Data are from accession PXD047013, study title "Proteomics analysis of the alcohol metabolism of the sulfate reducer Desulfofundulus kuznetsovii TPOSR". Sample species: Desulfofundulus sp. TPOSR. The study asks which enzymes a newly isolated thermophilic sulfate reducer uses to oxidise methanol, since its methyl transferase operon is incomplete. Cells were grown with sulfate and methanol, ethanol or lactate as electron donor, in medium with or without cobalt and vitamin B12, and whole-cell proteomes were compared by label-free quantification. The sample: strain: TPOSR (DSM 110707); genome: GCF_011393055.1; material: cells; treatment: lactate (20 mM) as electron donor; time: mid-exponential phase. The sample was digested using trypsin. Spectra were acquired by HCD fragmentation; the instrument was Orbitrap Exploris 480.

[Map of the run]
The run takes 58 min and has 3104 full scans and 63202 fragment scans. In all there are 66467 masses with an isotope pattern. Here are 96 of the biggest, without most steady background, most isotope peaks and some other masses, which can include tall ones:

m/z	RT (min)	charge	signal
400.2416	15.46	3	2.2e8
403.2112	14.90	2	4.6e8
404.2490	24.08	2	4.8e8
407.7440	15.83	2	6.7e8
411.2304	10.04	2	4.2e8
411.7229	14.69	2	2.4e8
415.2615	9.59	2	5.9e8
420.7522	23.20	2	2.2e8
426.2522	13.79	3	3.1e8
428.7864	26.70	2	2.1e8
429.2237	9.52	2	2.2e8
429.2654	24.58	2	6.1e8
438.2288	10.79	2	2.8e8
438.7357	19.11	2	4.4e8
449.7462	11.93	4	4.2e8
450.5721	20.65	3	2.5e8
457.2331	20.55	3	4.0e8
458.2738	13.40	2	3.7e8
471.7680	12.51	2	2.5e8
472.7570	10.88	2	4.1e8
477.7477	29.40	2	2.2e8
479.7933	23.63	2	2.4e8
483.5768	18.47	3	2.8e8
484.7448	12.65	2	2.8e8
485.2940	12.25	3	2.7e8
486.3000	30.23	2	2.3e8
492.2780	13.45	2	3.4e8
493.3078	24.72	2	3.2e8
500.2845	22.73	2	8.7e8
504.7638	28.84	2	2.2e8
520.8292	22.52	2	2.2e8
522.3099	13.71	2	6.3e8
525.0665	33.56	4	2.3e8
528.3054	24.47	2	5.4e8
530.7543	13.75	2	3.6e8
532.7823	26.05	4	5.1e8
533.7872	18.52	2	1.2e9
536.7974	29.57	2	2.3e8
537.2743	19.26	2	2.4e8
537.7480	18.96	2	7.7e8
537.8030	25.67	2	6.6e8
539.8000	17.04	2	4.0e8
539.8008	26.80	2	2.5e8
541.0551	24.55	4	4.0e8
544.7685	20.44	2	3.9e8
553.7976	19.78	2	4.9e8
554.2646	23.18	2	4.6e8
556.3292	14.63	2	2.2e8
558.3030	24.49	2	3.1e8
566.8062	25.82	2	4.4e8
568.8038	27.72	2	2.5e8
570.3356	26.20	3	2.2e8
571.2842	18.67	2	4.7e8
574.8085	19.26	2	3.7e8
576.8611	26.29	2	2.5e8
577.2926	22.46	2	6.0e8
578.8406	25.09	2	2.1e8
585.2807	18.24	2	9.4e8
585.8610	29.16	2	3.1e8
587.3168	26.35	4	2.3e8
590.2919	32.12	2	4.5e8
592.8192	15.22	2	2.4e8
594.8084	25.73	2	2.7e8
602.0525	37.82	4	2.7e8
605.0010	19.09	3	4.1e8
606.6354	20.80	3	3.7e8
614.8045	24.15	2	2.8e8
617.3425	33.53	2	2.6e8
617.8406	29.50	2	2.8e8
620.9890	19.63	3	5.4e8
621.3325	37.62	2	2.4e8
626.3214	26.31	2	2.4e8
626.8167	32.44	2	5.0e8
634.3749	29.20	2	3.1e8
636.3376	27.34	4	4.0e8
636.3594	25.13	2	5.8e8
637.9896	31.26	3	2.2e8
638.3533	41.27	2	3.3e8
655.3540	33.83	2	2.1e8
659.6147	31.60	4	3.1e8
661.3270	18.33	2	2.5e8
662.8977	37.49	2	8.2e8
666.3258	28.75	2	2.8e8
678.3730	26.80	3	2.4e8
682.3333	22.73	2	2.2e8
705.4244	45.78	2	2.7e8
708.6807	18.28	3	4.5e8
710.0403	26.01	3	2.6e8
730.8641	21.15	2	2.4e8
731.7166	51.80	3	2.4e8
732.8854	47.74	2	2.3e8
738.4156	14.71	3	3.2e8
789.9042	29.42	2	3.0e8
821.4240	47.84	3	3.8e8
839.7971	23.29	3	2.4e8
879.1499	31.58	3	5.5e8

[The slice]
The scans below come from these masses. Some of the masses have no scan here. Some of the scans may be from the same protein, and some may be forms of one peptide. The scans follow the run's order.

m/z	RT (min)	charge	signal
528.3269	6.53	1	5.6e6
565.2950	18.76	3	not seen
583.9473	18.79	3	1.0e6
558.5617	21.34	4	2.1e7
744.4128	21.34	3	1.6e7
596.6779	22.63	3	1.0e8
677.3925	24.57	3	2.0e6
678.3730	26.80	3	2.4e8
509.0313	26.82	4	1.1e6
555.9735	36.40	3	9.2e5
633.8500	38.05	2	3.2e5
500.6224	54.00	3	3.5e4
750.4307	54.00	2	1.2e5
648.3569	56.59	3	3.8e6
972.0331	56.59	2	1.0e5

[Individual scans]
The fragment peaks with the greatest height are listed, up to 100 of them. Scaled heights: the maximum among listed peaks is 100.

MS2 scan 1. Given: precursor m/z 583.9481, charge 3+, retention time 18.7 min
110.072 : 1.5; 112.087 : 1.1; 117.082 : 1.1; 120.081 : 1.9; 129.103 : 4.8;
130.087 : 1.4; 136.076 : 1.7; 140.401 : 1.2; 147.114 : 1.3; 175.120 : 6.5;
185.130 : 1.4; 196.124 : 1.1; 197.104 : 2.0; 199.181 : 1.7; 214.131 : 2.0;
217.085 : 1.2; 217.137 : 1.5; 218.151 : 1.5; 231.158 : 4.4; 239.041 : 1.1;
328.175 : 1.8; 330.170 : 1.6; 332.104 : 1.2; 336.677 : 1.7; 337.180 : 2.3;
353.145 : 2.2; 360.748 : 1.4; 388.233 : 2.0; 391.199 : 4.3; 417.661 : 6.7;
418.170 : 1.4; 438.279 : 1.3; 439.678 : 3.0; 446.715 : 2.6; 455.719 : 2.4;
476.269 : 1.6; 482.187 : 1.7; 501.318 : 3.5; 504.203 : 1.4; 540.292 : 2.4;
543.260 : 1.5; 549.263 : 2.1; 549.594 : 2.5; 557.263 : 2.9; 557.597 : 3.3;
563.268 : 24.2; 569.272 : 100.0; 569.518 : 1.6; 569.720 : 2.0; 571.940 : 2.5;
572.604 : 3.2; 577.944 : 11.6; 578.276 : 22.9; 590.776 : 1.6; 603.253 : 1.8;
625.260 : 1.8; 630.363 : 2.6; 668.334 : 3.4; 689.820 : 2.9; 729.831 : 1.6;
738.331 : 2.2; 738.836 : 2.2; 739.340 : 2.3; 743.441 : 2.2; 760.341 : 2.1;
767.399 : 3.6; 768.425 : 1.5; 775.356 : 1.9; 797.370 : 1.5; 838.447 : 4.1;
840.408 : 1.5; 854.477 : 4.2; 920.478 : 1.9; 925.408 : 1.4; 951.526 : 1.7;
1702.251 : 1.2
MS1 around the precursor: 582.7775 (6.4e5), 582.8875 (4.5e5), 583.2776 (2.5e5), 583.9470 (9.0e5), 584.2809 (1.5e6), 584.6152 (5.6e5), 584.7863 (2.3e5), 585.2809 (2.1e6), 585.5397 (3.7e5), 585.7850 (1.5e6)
Top candidate: GRNPQTGEEIEIAAAR and a calcium ion in place of two protons (+37.947 Da), position not fixed by the fragments (more likely than not)
Source protein: DNA-binding protein HU-beta (SAMN02745219_01013, A0A1M6DV52, Desulfofundulus thermosubterraneus), if the peptide is right
Peak assignments: {"112.087": "immonium R-NH3", "175.120": "y1", "196.124": "b2-H2O", "197.104": "b2-NH3", "214.131": "b2", "328.175": "b3", "388.233": "y4", "446.715": "y8-H2O++", "455.719": "y8++", "501.318": "y5", "504.203": "b9++", "577.944": "parent-H2O+++", "578.276": "parent-NH3+++", "590.776": "y11-NH3++", "625.260": "b11++", "630.363": "y6", "743.441": "y7", "760.341": "y14-NH3++", "840.408": "b8"}

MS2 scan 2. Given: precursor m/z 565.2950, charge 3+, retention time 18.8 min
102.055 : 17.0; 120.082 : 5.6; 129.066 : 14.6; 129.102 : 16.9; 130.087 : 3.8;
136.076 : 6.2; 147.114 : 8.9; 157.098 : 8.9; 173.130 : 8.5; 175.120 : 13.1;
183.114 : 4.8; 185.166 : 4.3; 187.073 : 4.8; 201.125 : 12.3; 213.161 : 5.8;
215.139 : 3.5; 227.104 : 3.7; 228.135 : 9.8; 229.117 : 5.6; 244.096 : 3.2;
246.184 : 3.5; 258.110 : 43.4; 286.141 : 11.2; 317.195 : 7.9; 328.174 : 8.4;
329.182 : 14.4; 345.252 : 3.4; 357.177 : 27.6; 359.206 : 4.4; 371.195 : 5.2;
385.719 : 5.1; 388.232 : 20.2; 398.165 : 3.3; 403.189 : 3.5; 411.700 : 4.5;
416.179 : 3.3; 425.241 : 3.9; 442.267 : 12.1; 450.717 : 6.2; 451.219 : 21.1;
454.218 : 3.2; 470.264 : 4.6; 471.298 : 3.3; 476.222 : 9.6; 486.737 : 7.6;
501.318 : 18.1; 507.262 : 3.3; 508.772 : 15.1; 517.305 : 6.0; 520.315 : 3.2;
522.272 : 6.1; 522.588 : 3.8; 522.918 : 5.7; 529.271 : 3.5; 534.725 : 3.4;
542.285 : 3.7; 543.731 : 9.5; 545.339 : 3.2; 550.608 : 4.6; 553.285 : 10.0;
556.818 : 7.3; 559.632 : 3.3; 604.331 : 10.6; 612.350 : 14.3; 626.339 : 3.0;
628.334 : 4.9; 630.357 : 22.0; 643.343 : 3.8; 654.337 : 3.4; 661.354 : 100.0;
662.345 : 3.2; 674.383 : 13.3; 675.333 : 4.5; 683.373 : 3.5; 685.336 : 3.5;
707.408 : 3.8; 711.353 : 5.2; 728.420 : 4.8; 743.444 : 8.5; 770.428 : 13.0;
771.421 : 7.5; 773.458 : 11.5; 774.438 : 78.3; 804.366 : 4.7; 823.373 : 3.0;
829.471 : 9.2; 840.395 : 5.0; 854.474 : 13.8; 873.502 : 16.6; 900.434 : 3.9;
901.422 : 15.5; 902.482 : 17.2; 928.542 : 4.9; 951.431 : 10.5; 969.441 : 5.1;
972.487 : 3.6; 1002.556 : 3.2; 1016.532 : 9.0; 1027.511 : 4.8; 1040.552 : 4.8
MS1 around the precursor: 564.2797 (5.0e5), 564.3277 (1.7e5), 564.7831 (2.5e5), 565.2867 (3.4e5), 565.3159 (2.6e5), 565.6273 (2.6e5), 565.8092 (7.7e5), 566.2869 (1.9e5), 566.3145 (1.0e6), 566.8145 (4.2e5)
Top candidate: GRNPQTGEE(-h2o)IEIAAAR (highly likely)
Source protein: DNA-binding protein HU-beta (SAMN02745219_01013, A0A1M6DV52, Desulfofundulus thermosubterraneus)
Peak assignments: {"102.055": "immonium E", "175.120": "y1", "317.195": "y3", "328.174": "b3", "388.232": "y4", "411.700": "b8-H2O++", "476.222": "b9++", "501.318": "y5", "553.285": "b5", "612.350": "y6-H2O", "626.339": "a6", "630.357": "y6", "654.337": "b6", "675.333": "y13-NH3++", "711.353": "b7", "743.444": "y7", "823.373": "b8-NH3", "840.395": "b8", "854.474": "y8", "951.431": "b9", "1040.552": "y10"}

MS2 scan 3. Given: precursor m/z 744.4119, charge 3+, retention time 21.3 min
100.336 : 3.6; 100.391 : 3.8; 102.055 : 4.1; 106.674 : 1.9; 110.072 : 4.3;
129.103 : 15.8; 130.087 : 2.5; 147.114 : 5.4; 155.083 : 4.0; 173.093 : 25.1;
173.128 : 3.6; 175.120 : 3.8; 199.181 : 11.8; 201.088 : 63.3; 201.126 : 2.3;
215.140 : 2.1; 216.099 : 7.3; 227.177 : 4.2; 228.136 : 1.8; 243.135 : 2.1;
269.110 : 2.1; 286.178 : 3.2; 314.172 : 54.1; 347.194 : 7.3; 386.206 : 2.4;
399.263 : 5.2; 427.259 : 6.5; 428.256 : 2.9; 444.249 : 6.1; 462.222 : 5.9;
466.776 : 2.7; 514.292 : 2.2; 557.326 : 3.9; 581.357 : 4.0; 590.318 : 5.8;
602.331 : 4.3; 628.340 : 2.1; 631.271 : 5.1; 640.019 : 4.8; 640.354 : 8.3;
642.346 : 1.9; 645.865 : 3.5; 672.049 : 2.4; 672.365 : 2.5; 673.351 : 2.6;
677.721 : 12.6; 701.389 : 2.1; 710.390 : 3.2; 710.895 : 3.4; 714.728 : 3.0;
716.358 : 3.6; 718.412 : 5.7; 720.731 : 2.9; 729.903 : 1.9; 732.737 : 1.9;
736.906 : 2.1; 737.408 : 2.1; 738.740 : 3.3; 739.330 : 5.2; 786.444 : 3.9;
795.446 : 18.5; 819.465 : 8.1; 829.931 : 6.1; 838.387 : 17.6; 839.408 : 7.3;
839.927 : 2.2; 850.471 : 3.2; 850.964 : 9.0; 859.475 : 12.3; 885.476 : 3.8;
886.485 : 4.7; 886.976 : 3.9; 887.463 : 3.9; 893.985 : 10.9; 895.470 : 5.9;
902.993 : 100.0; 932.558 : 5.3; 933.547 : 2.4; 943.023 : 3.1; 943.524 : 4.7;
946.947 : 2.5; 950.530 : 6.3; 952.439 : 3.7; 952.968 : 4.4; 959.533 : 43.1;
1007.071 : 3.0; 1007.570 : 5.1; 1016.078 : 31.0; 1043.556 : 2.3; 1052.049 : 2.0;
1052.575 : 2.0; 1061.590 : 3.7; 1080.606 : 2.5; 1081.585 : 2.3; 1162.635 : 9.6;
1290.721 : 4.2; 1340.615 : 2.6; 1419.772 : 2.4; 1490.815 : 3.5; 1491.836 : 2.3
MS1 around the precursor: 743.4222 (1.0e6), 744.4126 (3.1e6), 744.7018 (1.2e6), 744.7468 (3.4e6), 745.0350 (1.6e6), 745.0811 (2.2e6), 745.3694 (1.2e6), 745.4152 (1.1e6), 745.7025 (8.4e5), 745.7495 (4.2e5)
Top candidate: AELISQVAEKTELTKKDAEK (almost certain)
Source protein: DNA-binding protein HU-beta (SAMN02745219_01013, A0A1M6DV52, Desulfofundulus thermosubterraneus)
Peak assignments: {"102.055": "immonium E", "129.103": "y1-H2O", "130.087": "y1-NH3", "147.114": "y1", "173.093": "a2", "173.128": "IS-CO internal", "199.181": "LI-CO internal", "201.088": "b2", "201.126": "IS internal", "215.140": "LT internal", "216.099": "SQ internal", "227.177": "LI internal", "228.136": "QV internal", "243.135": "EL internal", "286.178": "a3", "314.172": "b3", "347.194": "y3", "386.206": "SQVA internal", "399.263": "a4", "427.259": "b4", "462.222": "y4", "466.776": "y8++", "514.292": "b5", "590.318": "y5", "642.346": "b6", "645.865": "y11++", "677.721": "y18+++", "701.389": "y6-NH3", "710.390": "y12++", "710.895": "y12++ isotope", "718.412": "y6", "720.731": "y19+++", "736.906": "y13-H2O++", "737.408": "y13-H2O++ isotope", "738.740": "parent-NH3+++", "786.444": "y14-H2O++", "795.446": "y14++", "819.465": "y7", "850.471": "y15-H2O++", "850.964": "y15-NH3++", "859.475": "y15++", "893.985": "y16-H2O++", "902.993": "y16++", "943.023": "b17++", "943.524": "b17++ isotope", "950.530": "y17-H2O++", "959.533": "y17++", "1007.071": "y18-H2O++", "1007.570": "y18-NH3++", "1016.078": "y18++", "1052.575": "b10-NH3", "1061.590": "y9", "1080.606": "y19++", "1162.635": "y10", "1290.721": "y11", "1419.772": "y12", "1490.815": "y13"}

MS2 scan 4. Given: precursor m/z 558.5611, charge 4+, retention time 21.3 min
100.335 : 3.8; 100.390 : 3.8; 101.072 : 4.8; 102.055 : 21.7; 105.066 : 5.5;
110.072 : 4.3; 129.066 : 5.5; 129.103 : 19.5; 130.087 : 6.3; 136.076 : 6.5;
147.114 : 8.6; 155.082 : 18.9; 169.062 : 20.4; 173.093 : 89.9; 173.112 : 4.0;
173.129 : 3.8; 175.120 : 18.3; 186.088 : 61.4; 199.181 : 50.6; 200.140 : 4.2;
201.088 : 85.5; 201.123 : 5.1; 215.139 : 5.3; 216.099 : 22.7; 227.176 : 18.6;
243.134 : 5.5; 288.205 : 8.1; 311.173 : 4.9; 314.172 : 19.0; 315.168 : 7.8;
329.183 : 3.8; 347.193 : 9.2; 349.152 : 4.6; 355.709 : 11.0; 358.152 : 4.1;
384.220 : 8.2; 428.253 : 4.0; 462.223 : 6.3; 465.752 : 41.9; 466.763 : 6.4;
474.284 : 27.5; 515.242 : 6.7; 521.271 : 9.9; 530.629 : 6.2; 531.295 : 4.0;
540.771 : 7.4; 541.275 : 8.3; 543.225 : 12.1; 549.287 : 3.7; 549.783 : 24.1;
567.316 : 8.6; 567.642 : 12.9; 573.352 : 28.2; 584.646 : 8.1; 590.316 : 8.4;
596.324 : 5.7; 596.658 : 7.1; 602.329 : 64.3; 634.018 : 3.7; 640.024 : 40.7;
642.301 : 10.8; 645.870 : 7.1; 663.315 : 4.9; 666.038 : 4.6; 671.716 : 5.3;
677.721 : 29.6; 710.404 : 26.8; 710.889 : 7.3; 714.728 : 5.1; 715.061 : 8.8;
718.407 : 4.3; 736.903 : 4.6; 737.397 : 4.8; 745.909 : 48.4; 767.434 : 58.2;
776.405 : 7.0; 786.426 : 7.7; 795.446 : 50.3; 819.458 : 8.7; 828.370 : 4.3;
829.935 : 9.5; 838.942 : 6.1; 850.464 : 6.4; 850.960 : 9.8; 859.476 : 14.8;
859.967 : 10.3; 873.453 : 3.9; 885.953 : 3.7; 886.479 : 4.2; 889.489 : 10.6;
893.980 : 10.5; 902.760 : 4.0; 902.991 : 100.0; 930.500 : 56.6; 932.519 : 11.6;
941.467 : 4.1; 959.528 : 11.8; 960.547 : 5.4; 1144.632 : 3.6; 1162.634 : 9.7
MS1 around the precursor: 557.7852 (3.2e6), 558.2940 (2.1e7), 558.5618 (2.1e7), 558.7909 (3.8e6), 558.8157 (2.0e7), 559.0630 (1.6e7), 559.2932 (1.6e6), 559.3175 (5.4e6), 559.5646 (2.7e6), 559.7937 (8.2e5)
The same neutral mass as scan 3, at another charge and at about the same time. Recurring here: that scan's y7, y10, y11++, y14++, y15++, y16++, y17++ and y18+++.
Top candidate: AELISQVAEKTELTKKDAEK (almost certain)
Source protein: DNA-binding protein HU-beta (SAMN02745219_01013, A0A1M6DV52, Desulfofundulus thermosubterraneus)
Peak assignments: {"101.072": "immonium Q", "102.055": "immonium E", "129.103": "y1-H2O", "130.087": "y1-NH3", "147.114": "y1", "173.093": "a2", "173.129": "IS-CO internal", "199.181": "LI-CO internal", "201.088": "b2", "201.123": "IS internal", "215.139": "LT internal", "216.099": "SQ internal", "227.176": "LI internal", "243.134": "EL internal", "314.172": "b3", "315.168": "SQV internal", "329.183": "y3-H2O", "347.193": "y3", "428.253": "ISQV internal", "462.223": "y4", "530.629": "y14+++", "531.295": "y9++", "590.316": "y5", "602.329": "y16+++", "640.024": "y17+++", "645.870": "y11++", "677.721": "y18+++", "718.407": "y6", "736.903": "y13-H2O++", "737.397": "y13-NH3++", "745.909": "y13++", "795.446": "y14++", "819.458": "y7", "850.464": "y15-H2O++", "850.960": "y15-NH3++", "859.476": "y15++", "893.980": "y16-H2O++", "902.991": "y16++", "959.528": "y17++", "1144.632": "y10-H2O", "1162.634": "y10"}
Probably co-isolated: GQYGHVWLR [z=2] - y1 175.120, b2 186.088, y2 288.205, b3 349.152, y3 474.284, y4 573.352, b6 642.301, y6 767.434, y7 930.500, b8 941.467

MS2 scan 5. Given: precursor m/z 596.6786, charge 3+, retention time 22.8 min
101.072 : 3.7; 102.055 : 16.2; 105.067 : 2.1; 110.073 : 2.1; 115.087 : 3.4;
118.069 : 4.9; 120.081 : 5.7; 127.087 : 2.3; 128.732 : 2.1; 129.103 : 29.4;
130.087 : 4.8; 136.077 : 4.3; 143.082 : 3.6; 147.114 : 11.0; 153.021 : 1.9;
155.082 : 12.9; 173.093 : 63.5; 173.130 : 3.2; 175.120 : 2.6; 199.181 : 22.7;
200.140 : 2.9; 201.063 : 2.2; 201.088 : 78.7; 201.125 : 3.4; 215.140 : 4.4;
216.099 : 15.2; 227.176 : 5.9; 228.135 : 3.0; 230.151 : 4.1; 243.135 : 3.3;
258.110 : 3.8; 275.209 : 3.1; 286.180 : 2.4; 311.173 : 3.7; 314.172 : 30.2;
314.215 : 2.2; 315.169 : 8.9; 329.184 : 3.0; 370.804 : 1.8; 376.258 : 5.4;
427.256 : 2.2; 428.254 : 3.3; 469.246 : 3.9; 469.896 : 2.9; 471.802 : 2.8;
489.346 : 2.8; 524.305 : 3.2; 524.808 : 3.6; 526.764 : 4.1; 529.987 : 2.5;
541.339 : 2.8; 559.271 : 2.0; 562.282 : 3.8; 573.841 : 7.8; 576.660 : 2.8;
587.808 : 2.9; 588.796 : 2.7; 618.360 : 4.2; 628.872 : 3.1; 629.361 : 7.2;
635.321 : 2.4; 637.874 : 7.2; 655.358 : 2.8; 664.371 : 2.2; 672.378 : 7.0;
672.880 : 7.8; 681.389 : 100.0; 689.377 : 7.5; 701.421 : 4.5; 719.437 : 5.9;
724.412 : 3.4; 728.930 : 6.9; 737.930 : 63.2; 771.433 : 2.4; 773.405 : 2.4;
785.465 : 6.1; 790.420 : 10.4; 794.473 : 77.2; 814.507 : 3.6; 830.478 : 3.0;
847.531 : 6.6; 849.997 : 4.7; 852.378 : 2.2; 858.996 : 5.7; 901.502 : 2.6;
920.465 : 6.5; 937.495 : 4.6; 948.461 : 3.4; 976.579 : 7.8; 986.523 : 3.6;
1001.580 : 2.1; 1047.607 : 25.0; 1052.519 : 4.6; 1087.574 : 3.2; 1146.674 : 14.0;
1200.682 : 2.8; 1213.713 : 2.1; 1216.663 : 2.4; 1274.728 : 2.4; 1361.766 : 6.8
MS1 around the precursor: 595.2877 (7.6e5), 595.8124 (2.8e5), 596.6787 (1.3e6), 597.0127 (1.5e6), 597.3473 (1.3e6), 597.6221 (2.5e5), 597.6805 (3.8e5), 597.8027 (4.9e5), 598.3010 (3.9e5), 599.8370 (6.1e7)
Against scan 3, the neutral mass is about 443.20 Da lighter. Shared peaks include that scan's b2, b3, b4 and y1. Moved by the same mass: scan 3's y6 to 275.209 (y2 here), y7 to 376.258 (y3 here), y10 to 719.437 (y6 here), y11 to 847.531 (y7 here), y12 to 976.579 (y8 here).
Top candidate: AELISQVAEKTELTKK (almost certain)
Source protein: DNA-binding protein HU-beta (SAMN02745219_01013, A0A1M6DV52, Desulfofundulus thermosubterraneus)
Peak assignments: {"101.072": "immonium Q", "102.055": "immonium E", "129.103": "y1-H2O", "130.087": "y1-NH3", "147.114": "y1", "173.093": "a2", "173.130": "IS-CO internal", "199.181": "LI-CO internal", "200.140": "QV-CO internal", "201.088": "b2", "201.125": "IS internal", "215.140": "LT internal", "216.099": "SQ internal", "227.176": "LI internal", "228.135": "QV internal", "230.151": "KT internal", "243.135": "EL internal", "275.209": "y2", "286.180": "a3", "311.173": "ISQ-H2O internal", "314.172": "b3", "315.169": "SQV internal", "329.184": "ISQ internal", "376.258": "y3", "427.256": "b4", "428.254": "ISQV internal", "489.346": "y4", "524.305": "y9++", "524.808": "y9++ isotope", "529.987": "y14+++", "573.841": "y10++", "628.872": "y11-H2O++", "629.361": "y11-NH3++", "637.874": "y11++", "672.378": "y12-H2O++", "672.880": "y12-NH3++", "681.389": "y12++", "701.421": "y6-H2O", "719.437": "y6", "728.930": "y13-H2O++", "737.930": "y13++", "785.465": "y14-H2O++", "794.473": "y14++", "847.531": "y7", "849.997": "y15-H2O++", "858.996": "y15++", "976.579": "y8", "1047.607": "y9", "1146.674": "y10", "1274.728": "y11", "1361.766": "y12"}

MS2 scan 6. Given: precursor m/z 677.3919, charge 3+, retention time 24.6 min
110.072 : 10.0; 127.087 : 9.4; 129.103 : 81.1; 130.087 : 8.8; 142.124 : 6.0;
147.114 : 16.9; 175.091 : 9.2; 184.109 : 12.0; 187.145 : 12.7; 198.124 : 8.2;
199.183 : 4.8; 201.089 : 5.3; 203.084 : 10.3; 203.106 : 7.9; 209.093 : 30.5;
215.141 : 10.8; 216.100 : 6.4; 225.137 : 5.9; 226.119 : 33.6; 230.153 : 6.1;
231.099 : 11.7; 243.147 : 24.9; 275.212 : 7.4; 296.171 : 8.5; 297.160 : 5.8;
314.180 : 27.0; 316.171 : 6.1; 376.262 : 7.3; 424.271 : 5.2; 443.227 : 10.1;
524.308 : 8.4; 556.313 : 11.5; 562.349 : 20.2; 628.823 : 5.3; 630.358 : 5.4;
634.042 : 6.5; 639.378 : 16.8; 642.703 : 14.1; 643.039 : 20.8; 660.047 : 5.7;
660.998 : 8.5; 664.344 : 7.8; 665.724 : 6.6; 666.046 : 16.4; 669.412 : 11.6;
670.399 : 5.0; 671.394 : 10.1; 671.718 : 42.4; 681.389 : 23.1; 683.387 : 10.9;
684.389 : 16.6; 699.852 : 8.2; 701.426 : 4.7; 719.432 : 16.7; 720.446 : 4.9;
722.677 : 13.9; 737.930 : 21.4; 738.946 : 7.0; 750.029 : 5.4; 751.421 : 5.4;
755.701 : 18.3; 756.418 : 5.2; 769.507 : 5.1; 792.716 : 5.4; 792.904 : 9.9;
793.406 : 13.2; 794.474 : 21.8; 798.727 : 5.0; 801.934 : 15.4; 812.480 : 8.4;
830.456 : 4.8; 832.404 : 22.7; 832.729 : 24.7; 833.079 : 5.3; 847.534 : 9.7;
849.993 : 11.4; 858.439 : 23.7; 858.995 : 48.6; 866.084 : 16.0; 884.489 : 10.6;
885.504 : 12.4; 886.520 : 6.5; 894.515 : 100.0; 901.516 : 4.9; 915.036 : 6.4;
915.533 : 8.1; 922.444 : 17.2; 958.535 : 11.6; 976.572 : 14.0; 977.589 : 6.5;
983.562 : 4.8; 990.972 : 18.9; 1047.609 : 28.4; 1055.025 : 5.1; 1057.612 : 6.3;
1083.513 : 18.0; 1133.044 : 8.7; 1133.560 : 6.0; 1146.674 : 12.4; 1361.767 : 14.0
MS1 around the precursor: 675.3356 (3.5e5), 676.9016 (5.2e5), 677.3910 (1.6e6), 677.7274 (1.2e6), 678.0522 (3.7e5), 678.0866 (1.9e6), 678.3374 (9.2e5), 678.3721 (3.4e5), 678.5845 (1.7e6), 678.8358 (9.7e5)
Against scan 5, the neutral mass is about 242.14 Da heavier. Shared peaks include that scan's y9, y9++, y10, y12, y12++, y13++, y14++ and y15++. Shifted by that mass: that scan's b2 to 443.227 (b4 here), b3 to 556.313 (b5 here).
Top candidate: NKAELISQVAEKTELTKK (almost certain)
Source protein: DNA-binding protein HU-beta (SAMN02745219_01013, A0A1M6DV52, Desulfofundulus thermosubterraneus)
Peak assignments: {"129.103": "y1-H2O", "130.087": "y1-NH3", "147.114": "y1", "187.145": "LT-CO internal", "201.089": "AE internal", "203.106": "TE-CO internal", "215.141": "LT internal", "216.100": "SQ internal", "225.137": "b2-H2O", "226.119": "b2-NH3", "230.153": "KT internal", "231.099": "TE internal", "243.147": "b2", "275.212": "y2", "296.171": "b3-H2O", "297.160": "b3-NH3", "314.180": "b3", "376.262": "y3", "424.271": "y7++", "443.227": "b4", "524.308": "y9++", "556.313": "b5", "639.378": "y17+++", "671.394": "parent-H2O+++", "671.718": "parent-NH3+++", "681.389": "y12++", "701.426": "y6-H2O", "719.432": "y6", "737.930": "y13++", "794.474": "y14++", "847.534": "y7", "849.993": "y15-H2O++", "858.995": "y15++", "884.489": "b8", "885.504": "y16-H2O++", "894.515": "y16++", "976.572": "y8", "983.562": "b9", "1047.609": "y9", "1146.674": "y10", "1361.767": "y12"}

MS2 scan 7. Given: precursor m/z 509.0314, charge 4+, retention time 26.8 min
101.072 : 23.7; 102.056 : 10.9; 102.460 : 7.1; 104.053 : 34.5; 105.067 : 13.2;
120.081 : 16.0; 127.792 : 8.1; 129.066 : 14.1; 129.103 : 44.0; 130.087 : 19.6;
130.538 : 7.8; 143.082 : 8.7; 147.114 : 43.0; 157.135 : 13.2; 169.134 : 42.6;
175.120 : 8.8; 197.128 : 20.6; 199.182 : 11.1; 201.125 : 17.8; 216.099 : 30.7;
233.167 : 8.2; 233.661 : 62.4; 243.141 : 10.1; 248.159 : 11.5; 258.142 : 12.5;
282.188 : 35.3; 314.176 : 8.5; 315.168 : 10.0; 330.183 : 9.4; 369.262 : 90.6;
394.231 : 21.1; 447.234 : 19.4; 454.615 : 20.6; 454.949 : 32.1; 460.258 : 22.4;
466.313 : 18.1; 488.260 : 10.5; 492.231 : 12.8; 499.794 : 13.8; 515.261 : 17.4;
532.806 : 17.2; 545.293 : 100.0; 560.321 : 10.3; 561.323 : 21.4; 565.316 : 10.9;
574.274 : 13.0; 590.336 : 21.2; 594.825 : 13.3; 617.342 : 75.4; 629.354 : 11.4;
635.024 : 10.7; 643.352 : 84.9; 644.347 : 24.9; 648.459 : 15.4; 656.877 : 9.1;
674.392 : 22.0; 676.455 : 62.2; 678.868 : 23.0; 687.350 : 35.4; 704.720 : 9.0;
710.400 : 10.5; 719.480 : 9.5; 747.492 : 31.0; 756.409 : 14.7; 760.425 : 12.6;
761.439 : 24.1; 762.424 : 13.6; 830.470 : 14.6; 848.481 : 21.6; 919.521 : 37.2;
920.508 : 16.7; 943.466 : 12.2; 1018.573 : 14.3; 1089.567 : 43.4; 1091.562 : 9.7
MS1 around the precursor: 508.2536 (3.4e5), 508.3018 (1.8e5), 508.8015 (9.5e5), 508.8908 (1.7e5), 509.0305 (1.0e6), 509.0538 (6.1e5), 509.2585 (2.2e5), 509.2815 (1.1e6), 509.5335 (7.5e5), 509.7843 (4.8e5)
Top candidate: MNKAELISQVAEKTELTK (almost certain)
Source protein: DNA-binding protein HU-beta (SAMN02745219_01013, A0A1M6DV52, Desulfofundulus thermosubterraneus)
Peak assignments: {"101.072": "immonium Q", "102.056": "immonium E", "104.053": "immonium M", "129.103": "y1-H2O", "130.087": "y1-NH3", "147.114": "y1", "248.159": "y2", "314.176": "AEL internal", "315.168": "SQV internal", "460.258": "y8++", "565.316": "y10-NH3++", "574.274": "b5", "617.342": "y11++", "687.350": "b6", "830.470": "y15++", "848.481": "y7", "919.521": "y8", "1018.573": "y9"}

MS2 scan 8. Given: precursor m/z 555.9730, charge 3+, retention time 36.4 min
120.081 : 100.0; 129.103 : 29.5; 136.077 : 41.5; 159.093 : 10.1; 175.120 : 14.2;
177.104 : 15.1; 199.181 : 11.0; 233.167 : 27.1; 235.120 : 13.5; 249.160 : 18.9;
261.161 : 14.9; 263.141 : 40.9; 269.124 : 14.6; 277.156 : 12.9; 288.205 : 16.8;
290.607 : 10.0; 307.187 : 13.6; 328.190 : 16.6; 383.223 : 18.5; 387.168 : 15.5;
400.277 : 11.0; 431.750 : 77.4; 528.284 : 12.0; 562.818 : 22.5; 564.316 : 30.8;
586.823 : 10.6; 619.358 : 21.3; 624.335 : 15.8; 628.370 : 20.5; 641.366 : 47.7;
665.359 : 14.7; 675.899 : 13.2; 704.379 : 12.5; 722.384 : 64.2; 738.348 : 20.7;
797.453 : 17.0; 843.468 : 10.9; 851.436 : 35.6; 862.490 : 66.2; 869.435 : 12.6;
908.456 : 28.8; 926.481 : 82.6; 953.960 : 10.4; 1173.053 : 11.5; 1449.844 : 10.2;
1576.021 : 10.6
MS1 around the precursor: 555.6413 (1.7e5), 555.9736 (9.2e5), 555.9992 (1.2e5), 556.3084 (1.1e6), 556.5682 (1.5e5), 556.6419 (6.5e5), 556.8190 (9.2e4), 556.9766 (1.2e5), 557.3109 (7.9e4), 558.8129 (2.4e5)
Top candidate: GDKVQLVGFGTFEIR (almost certain)
Source protein: DNA-binding protein HU-beta (SAMN02745219_01013, A0A1M6DV52, Desulfofundulus thermosubterraneus)
Peak assignments: {"120.081": "immonium F", "175.120": "y1", "288.205": "y2", "528.284": "b5", "564.316": "y4", "624.335": "b6-NH3", "641.366": "b6", "665.359": "y5", "704.379": "y6-H2O", "722.384": "y6", "797.453": "b8", "851.436": "y7-H2O", "908.456": "y8-H2O", "926.481": "y8"}

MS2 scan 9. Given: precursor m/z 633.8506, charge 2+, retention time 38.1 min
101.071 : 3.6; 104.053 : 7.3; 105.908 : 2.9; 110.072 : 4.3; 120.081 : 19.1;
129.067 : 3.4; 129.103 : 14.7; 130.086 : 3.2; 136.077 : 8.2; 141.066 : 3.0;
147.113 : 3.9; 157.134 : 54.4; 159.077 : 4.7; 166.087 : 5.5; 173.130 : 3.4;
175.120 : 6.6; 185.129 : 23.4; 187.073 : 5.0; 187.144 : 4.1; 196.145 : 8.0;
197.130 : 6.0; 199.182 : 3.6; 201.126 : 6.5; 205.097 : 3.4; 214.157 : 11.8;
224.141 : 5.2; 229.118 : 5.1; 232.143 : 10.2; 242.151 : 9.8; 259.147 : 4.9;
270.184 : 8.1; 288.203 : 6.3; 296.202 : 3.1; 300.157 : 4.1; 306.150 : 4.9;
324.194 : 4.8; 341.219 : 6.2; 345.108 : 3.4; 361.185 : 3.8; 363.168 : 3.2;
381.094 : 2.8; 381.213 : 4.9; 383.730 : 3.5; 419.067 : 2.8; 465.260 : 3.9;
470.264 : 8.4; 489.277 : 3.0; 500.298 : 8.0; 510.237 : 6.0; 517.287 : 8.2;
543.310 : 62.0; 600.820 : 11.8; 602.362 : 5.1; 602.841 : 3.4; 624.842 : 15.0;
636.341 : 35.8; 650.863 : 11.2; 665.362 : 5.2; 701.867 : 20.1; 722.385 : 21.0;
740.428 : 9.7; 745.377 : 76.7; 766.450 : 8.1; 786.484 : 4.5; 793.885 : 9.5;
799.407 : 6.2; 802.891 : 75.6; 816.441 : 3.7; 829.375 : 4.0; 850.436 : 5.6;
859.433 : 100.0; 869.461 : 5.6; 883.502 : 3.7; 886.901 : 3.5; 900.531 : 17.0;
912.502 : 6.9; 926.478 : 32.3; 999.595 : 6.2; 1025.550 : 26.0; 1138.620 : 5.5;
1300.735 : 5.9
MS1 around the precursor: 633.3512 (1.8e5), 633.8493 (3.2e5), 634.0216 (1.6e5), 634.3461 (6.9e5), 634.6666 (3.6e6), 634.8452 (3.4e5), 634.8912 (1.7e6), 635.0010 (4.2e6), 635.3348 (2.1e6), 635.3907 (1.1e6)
Compared with scan 8, this peptide measures about 399.21 Da lighter. The peaks in common include that scan's y1, y2, y5, y6 and y8. Shifted by that mass: that scan's b6 to 242.151 (b2 here).
Top candidate: QLVGFGTFEIR (almost certain)
Source protein: DNA-binding protein HU-beta (SAMN02745219_01013, A0A1M6DV52, Desulfofundulus thermosubterraneus)
Peak assignments: {"101.071": "a1", "120.081": "immonium F", "175.120": "y1", "214.157": "a2", "224.141": "b2-H2O", "242.151": "b2", "270.184": "LVG internal", "288.203": "y2", "324.194": "b3-NH3", "341.219": "b3", "361.185": "VGFG internal", "363.168": "GFGT internal", "381.213": "b4-NH3", "624.842": "parent-H2O++", "665.362": "y5", "722.385": "y6", "850.436": "b8", "869.461": "y7", "926.478": "y8", "1025.550": "y9", "1138.620": "y10"}

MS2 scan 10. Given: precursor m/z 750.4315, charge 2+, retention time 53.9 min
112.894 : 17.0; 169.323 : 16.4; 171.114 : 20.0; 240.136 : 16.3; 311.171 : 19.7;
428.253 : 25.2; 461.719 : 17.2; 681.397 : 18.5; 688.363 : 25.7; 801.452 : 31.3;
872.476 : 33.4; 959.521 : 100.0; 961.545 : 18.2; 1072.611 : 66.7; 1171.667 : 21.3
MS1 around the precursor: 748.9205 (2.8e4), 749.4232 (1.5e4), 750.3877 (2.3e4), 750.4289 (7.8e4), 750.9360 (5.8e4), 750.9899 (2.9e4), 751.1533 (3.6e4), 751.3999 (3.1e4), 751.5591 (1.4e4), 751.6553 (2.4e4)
Top candidate: AVSAVLSAIEEALAR (almost certain)
Source protein: DNA-binding protein HU-beta (SAMN02745219_01013, A0A1M6DV52, Desulfofundulus thermosubterraneus)
Peak assignments: {"171.114": "b2", "240.136": "b3-H2O", "311.171": "b4-H2O", "428.253": "b5", "681.397": "b8-H2O", "688.363": "y6", "801.452": "y7", "872.476": "y8", "959.521": "y9", "1072.611": "y10", "1171.667": "y11"}

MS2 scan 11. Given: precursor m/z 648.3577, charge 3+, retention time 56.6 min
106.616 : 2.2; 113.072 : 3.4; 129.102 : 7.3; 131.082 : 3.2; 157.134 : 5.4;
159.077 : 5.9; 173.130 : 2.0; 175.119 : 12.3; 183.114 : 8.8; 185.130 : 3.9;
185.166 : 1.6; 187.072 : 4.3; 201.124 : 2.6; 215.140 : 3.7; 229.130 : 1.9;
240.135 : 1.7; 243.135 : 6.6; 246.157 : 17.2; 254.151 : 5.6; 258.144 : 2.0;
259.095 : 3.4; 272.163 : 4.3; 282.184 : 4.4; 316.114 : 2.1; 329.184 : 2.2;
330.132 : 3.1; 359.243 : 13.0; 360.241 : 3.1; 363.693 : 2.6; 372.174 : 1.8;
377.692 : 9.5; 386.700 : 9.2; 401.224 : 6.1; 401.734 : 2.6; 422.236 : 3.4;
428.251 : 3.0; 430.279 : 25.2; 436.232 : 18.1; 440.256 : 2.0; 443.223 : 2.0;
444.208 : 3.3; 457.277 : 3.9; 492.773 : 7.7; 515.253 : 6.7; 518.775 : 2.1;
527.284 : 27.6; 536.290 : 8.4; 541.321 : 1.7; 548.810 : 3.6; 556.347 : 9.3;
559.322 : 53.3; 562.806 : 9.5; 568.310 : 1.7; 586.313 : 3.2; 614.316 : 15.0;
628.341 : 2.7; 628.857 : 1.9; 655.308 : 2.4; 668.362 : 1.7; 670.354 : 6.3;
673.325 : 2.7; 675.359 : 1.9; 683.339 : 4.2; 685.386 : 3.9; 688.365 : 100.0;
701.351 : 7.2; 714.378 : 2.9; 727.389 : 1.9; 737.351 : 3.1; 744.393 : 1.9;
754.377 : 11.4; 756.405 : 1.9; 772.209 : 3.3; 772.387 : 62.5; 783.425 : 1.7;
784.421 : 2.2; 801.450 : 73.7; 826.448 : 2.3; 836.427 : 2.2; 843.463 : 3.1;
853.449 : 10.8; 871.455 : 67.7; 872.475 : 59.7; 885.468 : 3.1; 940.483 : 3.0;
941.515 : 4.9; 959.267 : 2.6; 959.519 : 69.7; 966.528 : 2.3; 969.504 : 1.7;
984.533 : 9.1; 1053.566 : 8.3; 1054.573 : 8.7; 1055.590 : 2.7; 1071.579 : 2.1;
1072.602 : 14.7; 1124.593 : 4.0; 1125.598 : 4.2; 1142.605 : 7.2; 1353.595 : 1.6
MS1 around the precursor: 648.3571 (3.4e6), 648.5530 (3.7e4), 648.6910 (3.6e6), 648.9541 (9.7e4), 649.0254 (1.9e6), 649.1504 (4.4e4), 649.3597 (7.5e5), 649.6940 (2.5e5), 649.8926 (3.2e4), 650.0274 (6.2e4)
Against scan 10, the neutral mass is about 443.20 Da heavier. The peaks in common include that scan's y6, y7, y9 and y10. Moved by the same mass: that scan's b2 to 614.316 (b6 here), b5 to 871.455 (b9 here).
Top candidate: DAEKAVSAVLSAIEEALAR (almost certain)
Source protein: DNA-binding protein HU-beta (SAMN02745219_01013, A0A1M6DV52, Desulfofundulus thermosubterraneus)
Peak assignments: {"157.134": "AI-CO internal", "159.077": "a2", "173.130": "LS-CO internal", "175.119": "y1", "183.114": "LS-H2O internal", "185.130": "AI internal", "187.072": "b2", "201.124": "LS internal", "215.140": "IE-CO internal", "229.130": "y2-NH3", "240.135": "EK-H2O internal", "243.135": "IE internal", "246.157": "y2", "254.151": "LSA-H2O internal", "258.144": "EK internal", "259.095": "EE internal", "272.163": "LSA internal", "316.114": "b3", "329.184": "AEK internal", "330.132": "EEA internal", "359.243": "y3", "377.692": "b8-H2O++", "386.700": "b8++", "401.224": "y7++", "428.251": "EKAV internal", "430.279": "y4", "436.232": "b9++", "444.208": "b4", "492.773": "b10++", "515.253": "b5", "527.284": "b11-H2O++", "536.290": "b11++", "559.322": "y5", "562.806": "b12-H2O++", "614.316": "b6", "670.354": "y6-H2O", "683.339": "b7-H2O", "688.365": "y6", "701.351": "b7", "744.393": "a8", "754.377": "b8-H2O", "772.387": "b8", "784.421": "y7-NH3", "801.450": "y7", "843.463": "a9", "853.449": "b9-H2O", "871.455": "b9", "941.515": "y9-H2O", "959.519": "y9", "966.528": "b10-H2O", "984.533": "b10", "1053.566": "b11-H2O", "1054.573": "b11-H2O isotope", "1071.579": "b11", "1072.602": "y10", "1124.593": "b12-H2O", "1125.598": "b12-H2O isotope", "1142.605": "b12"}

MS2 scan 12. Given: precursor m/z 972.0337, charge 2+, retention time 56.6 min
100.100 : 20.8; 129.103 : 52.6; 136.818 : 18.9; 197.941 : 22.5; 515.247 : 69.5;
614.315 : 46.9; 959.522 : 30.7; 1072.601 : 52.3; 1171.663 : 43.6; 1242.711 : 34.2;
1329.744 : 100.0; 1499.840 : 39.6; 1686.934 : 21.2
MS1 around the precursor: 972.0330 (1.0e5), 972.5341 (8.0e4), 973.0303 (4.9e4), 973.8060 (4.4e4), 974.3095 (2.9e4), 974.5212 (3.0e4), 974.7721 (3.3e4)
Same neutral mass as scan 11, at another charge and at about the same time. Shared peaks include that scan's b5, b6, y9 and y10.
Top candidate: DAEKAVSAVLSAIEEALAR (highly likely)
Source protein: DNA-binding protein HU-beta (SAMN02745219_01013, A0A1M6DV52, Desulfofundulus thermosubterraneus)
Peak assignments: {"515.247": "b5", "614.315": "b6", "959.522": "y9", "1072.601": "y10", "1171.663": "y11", "1242.711": "y12", "1329.744": "y13", "1499.840": "y15"}

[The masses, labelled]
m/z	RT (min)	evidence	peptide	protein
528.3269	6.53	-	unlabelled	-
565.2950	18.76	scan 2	GRNPQTGEE(-h2o)IEIAAAR	DNA-binding protein HU-beta (A0A1M6DV52)
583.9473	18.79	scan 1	GRNPQTGEEIEIAAAR with a calcium ion in place of two protons (+37.947 Da); the site is not settled (uncertain)	DNA-binding protein HU-beta (A0A1M6DV52), if the peptide is right
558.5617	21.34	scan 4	AELISQVAEKTELTKKDAEK	DNA-binding protein HU-beta (A0A1M6DV52)
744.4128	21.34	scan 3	AELISQVAEKTELTKKDAEK	DNA-binding protein HU-beta (A0A1M6DV52)
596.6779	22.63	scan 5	AELISQVAEKTELTKK	DNA-binding protein HU-beta (A0A1M6DV52)
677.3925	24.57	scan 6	NKAELISQVAEKTELTKK	DNA-binding protein HU-beta (A0A1M6DV52)
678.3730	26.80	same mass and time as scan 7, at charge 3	MNKAELISQVAEKTELTK	DNA-binding protein HU-beta (A0A1M6DV52)
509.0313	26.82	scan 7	MNKAELISQVAEKTELTK	DNA-binding protein HU-beta (A0A1M6DV52)
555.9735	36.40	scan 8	GDKVQLVGFGTFEIR	DNA-binding protein HU-beta (A0A1M6DV52)
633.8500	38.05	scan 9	QLVGFGTFEIR	DNA-binding protein HU-beta (A0A1M6DV52)
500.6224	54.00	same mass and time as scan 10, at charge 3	AVSAVLSAIEEALAR	DNA-binding protein HU-beta (A0A1M6DV52)
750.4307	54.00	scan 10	AVSAVLSAIEEALAR	DNA-binding protein HU-beta (A0A1M6DV52)
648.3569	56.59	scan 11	DAEKAVSAVLSAIEEALAR	DNA-binding protein HU-beta (A0A1M6DV52)
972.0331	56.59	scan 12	DAEKAVSAVLSAIEEALAR	DNA-binding protein HU-beta (A0A1M6DV52)

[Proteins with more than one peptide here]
- Scans 2, 3, 4, 5, 6, 7, 8, 9, 10, 11 and 12: 9 peptides of DNA-binding protein HU-beta (SAMN02745219_01013, A0A1M6DV52, Desulfofundulus thermosubterraneus). These scans cover residues 1-53 and 60-75 of its 92 residues. Scan 1 may belong here too.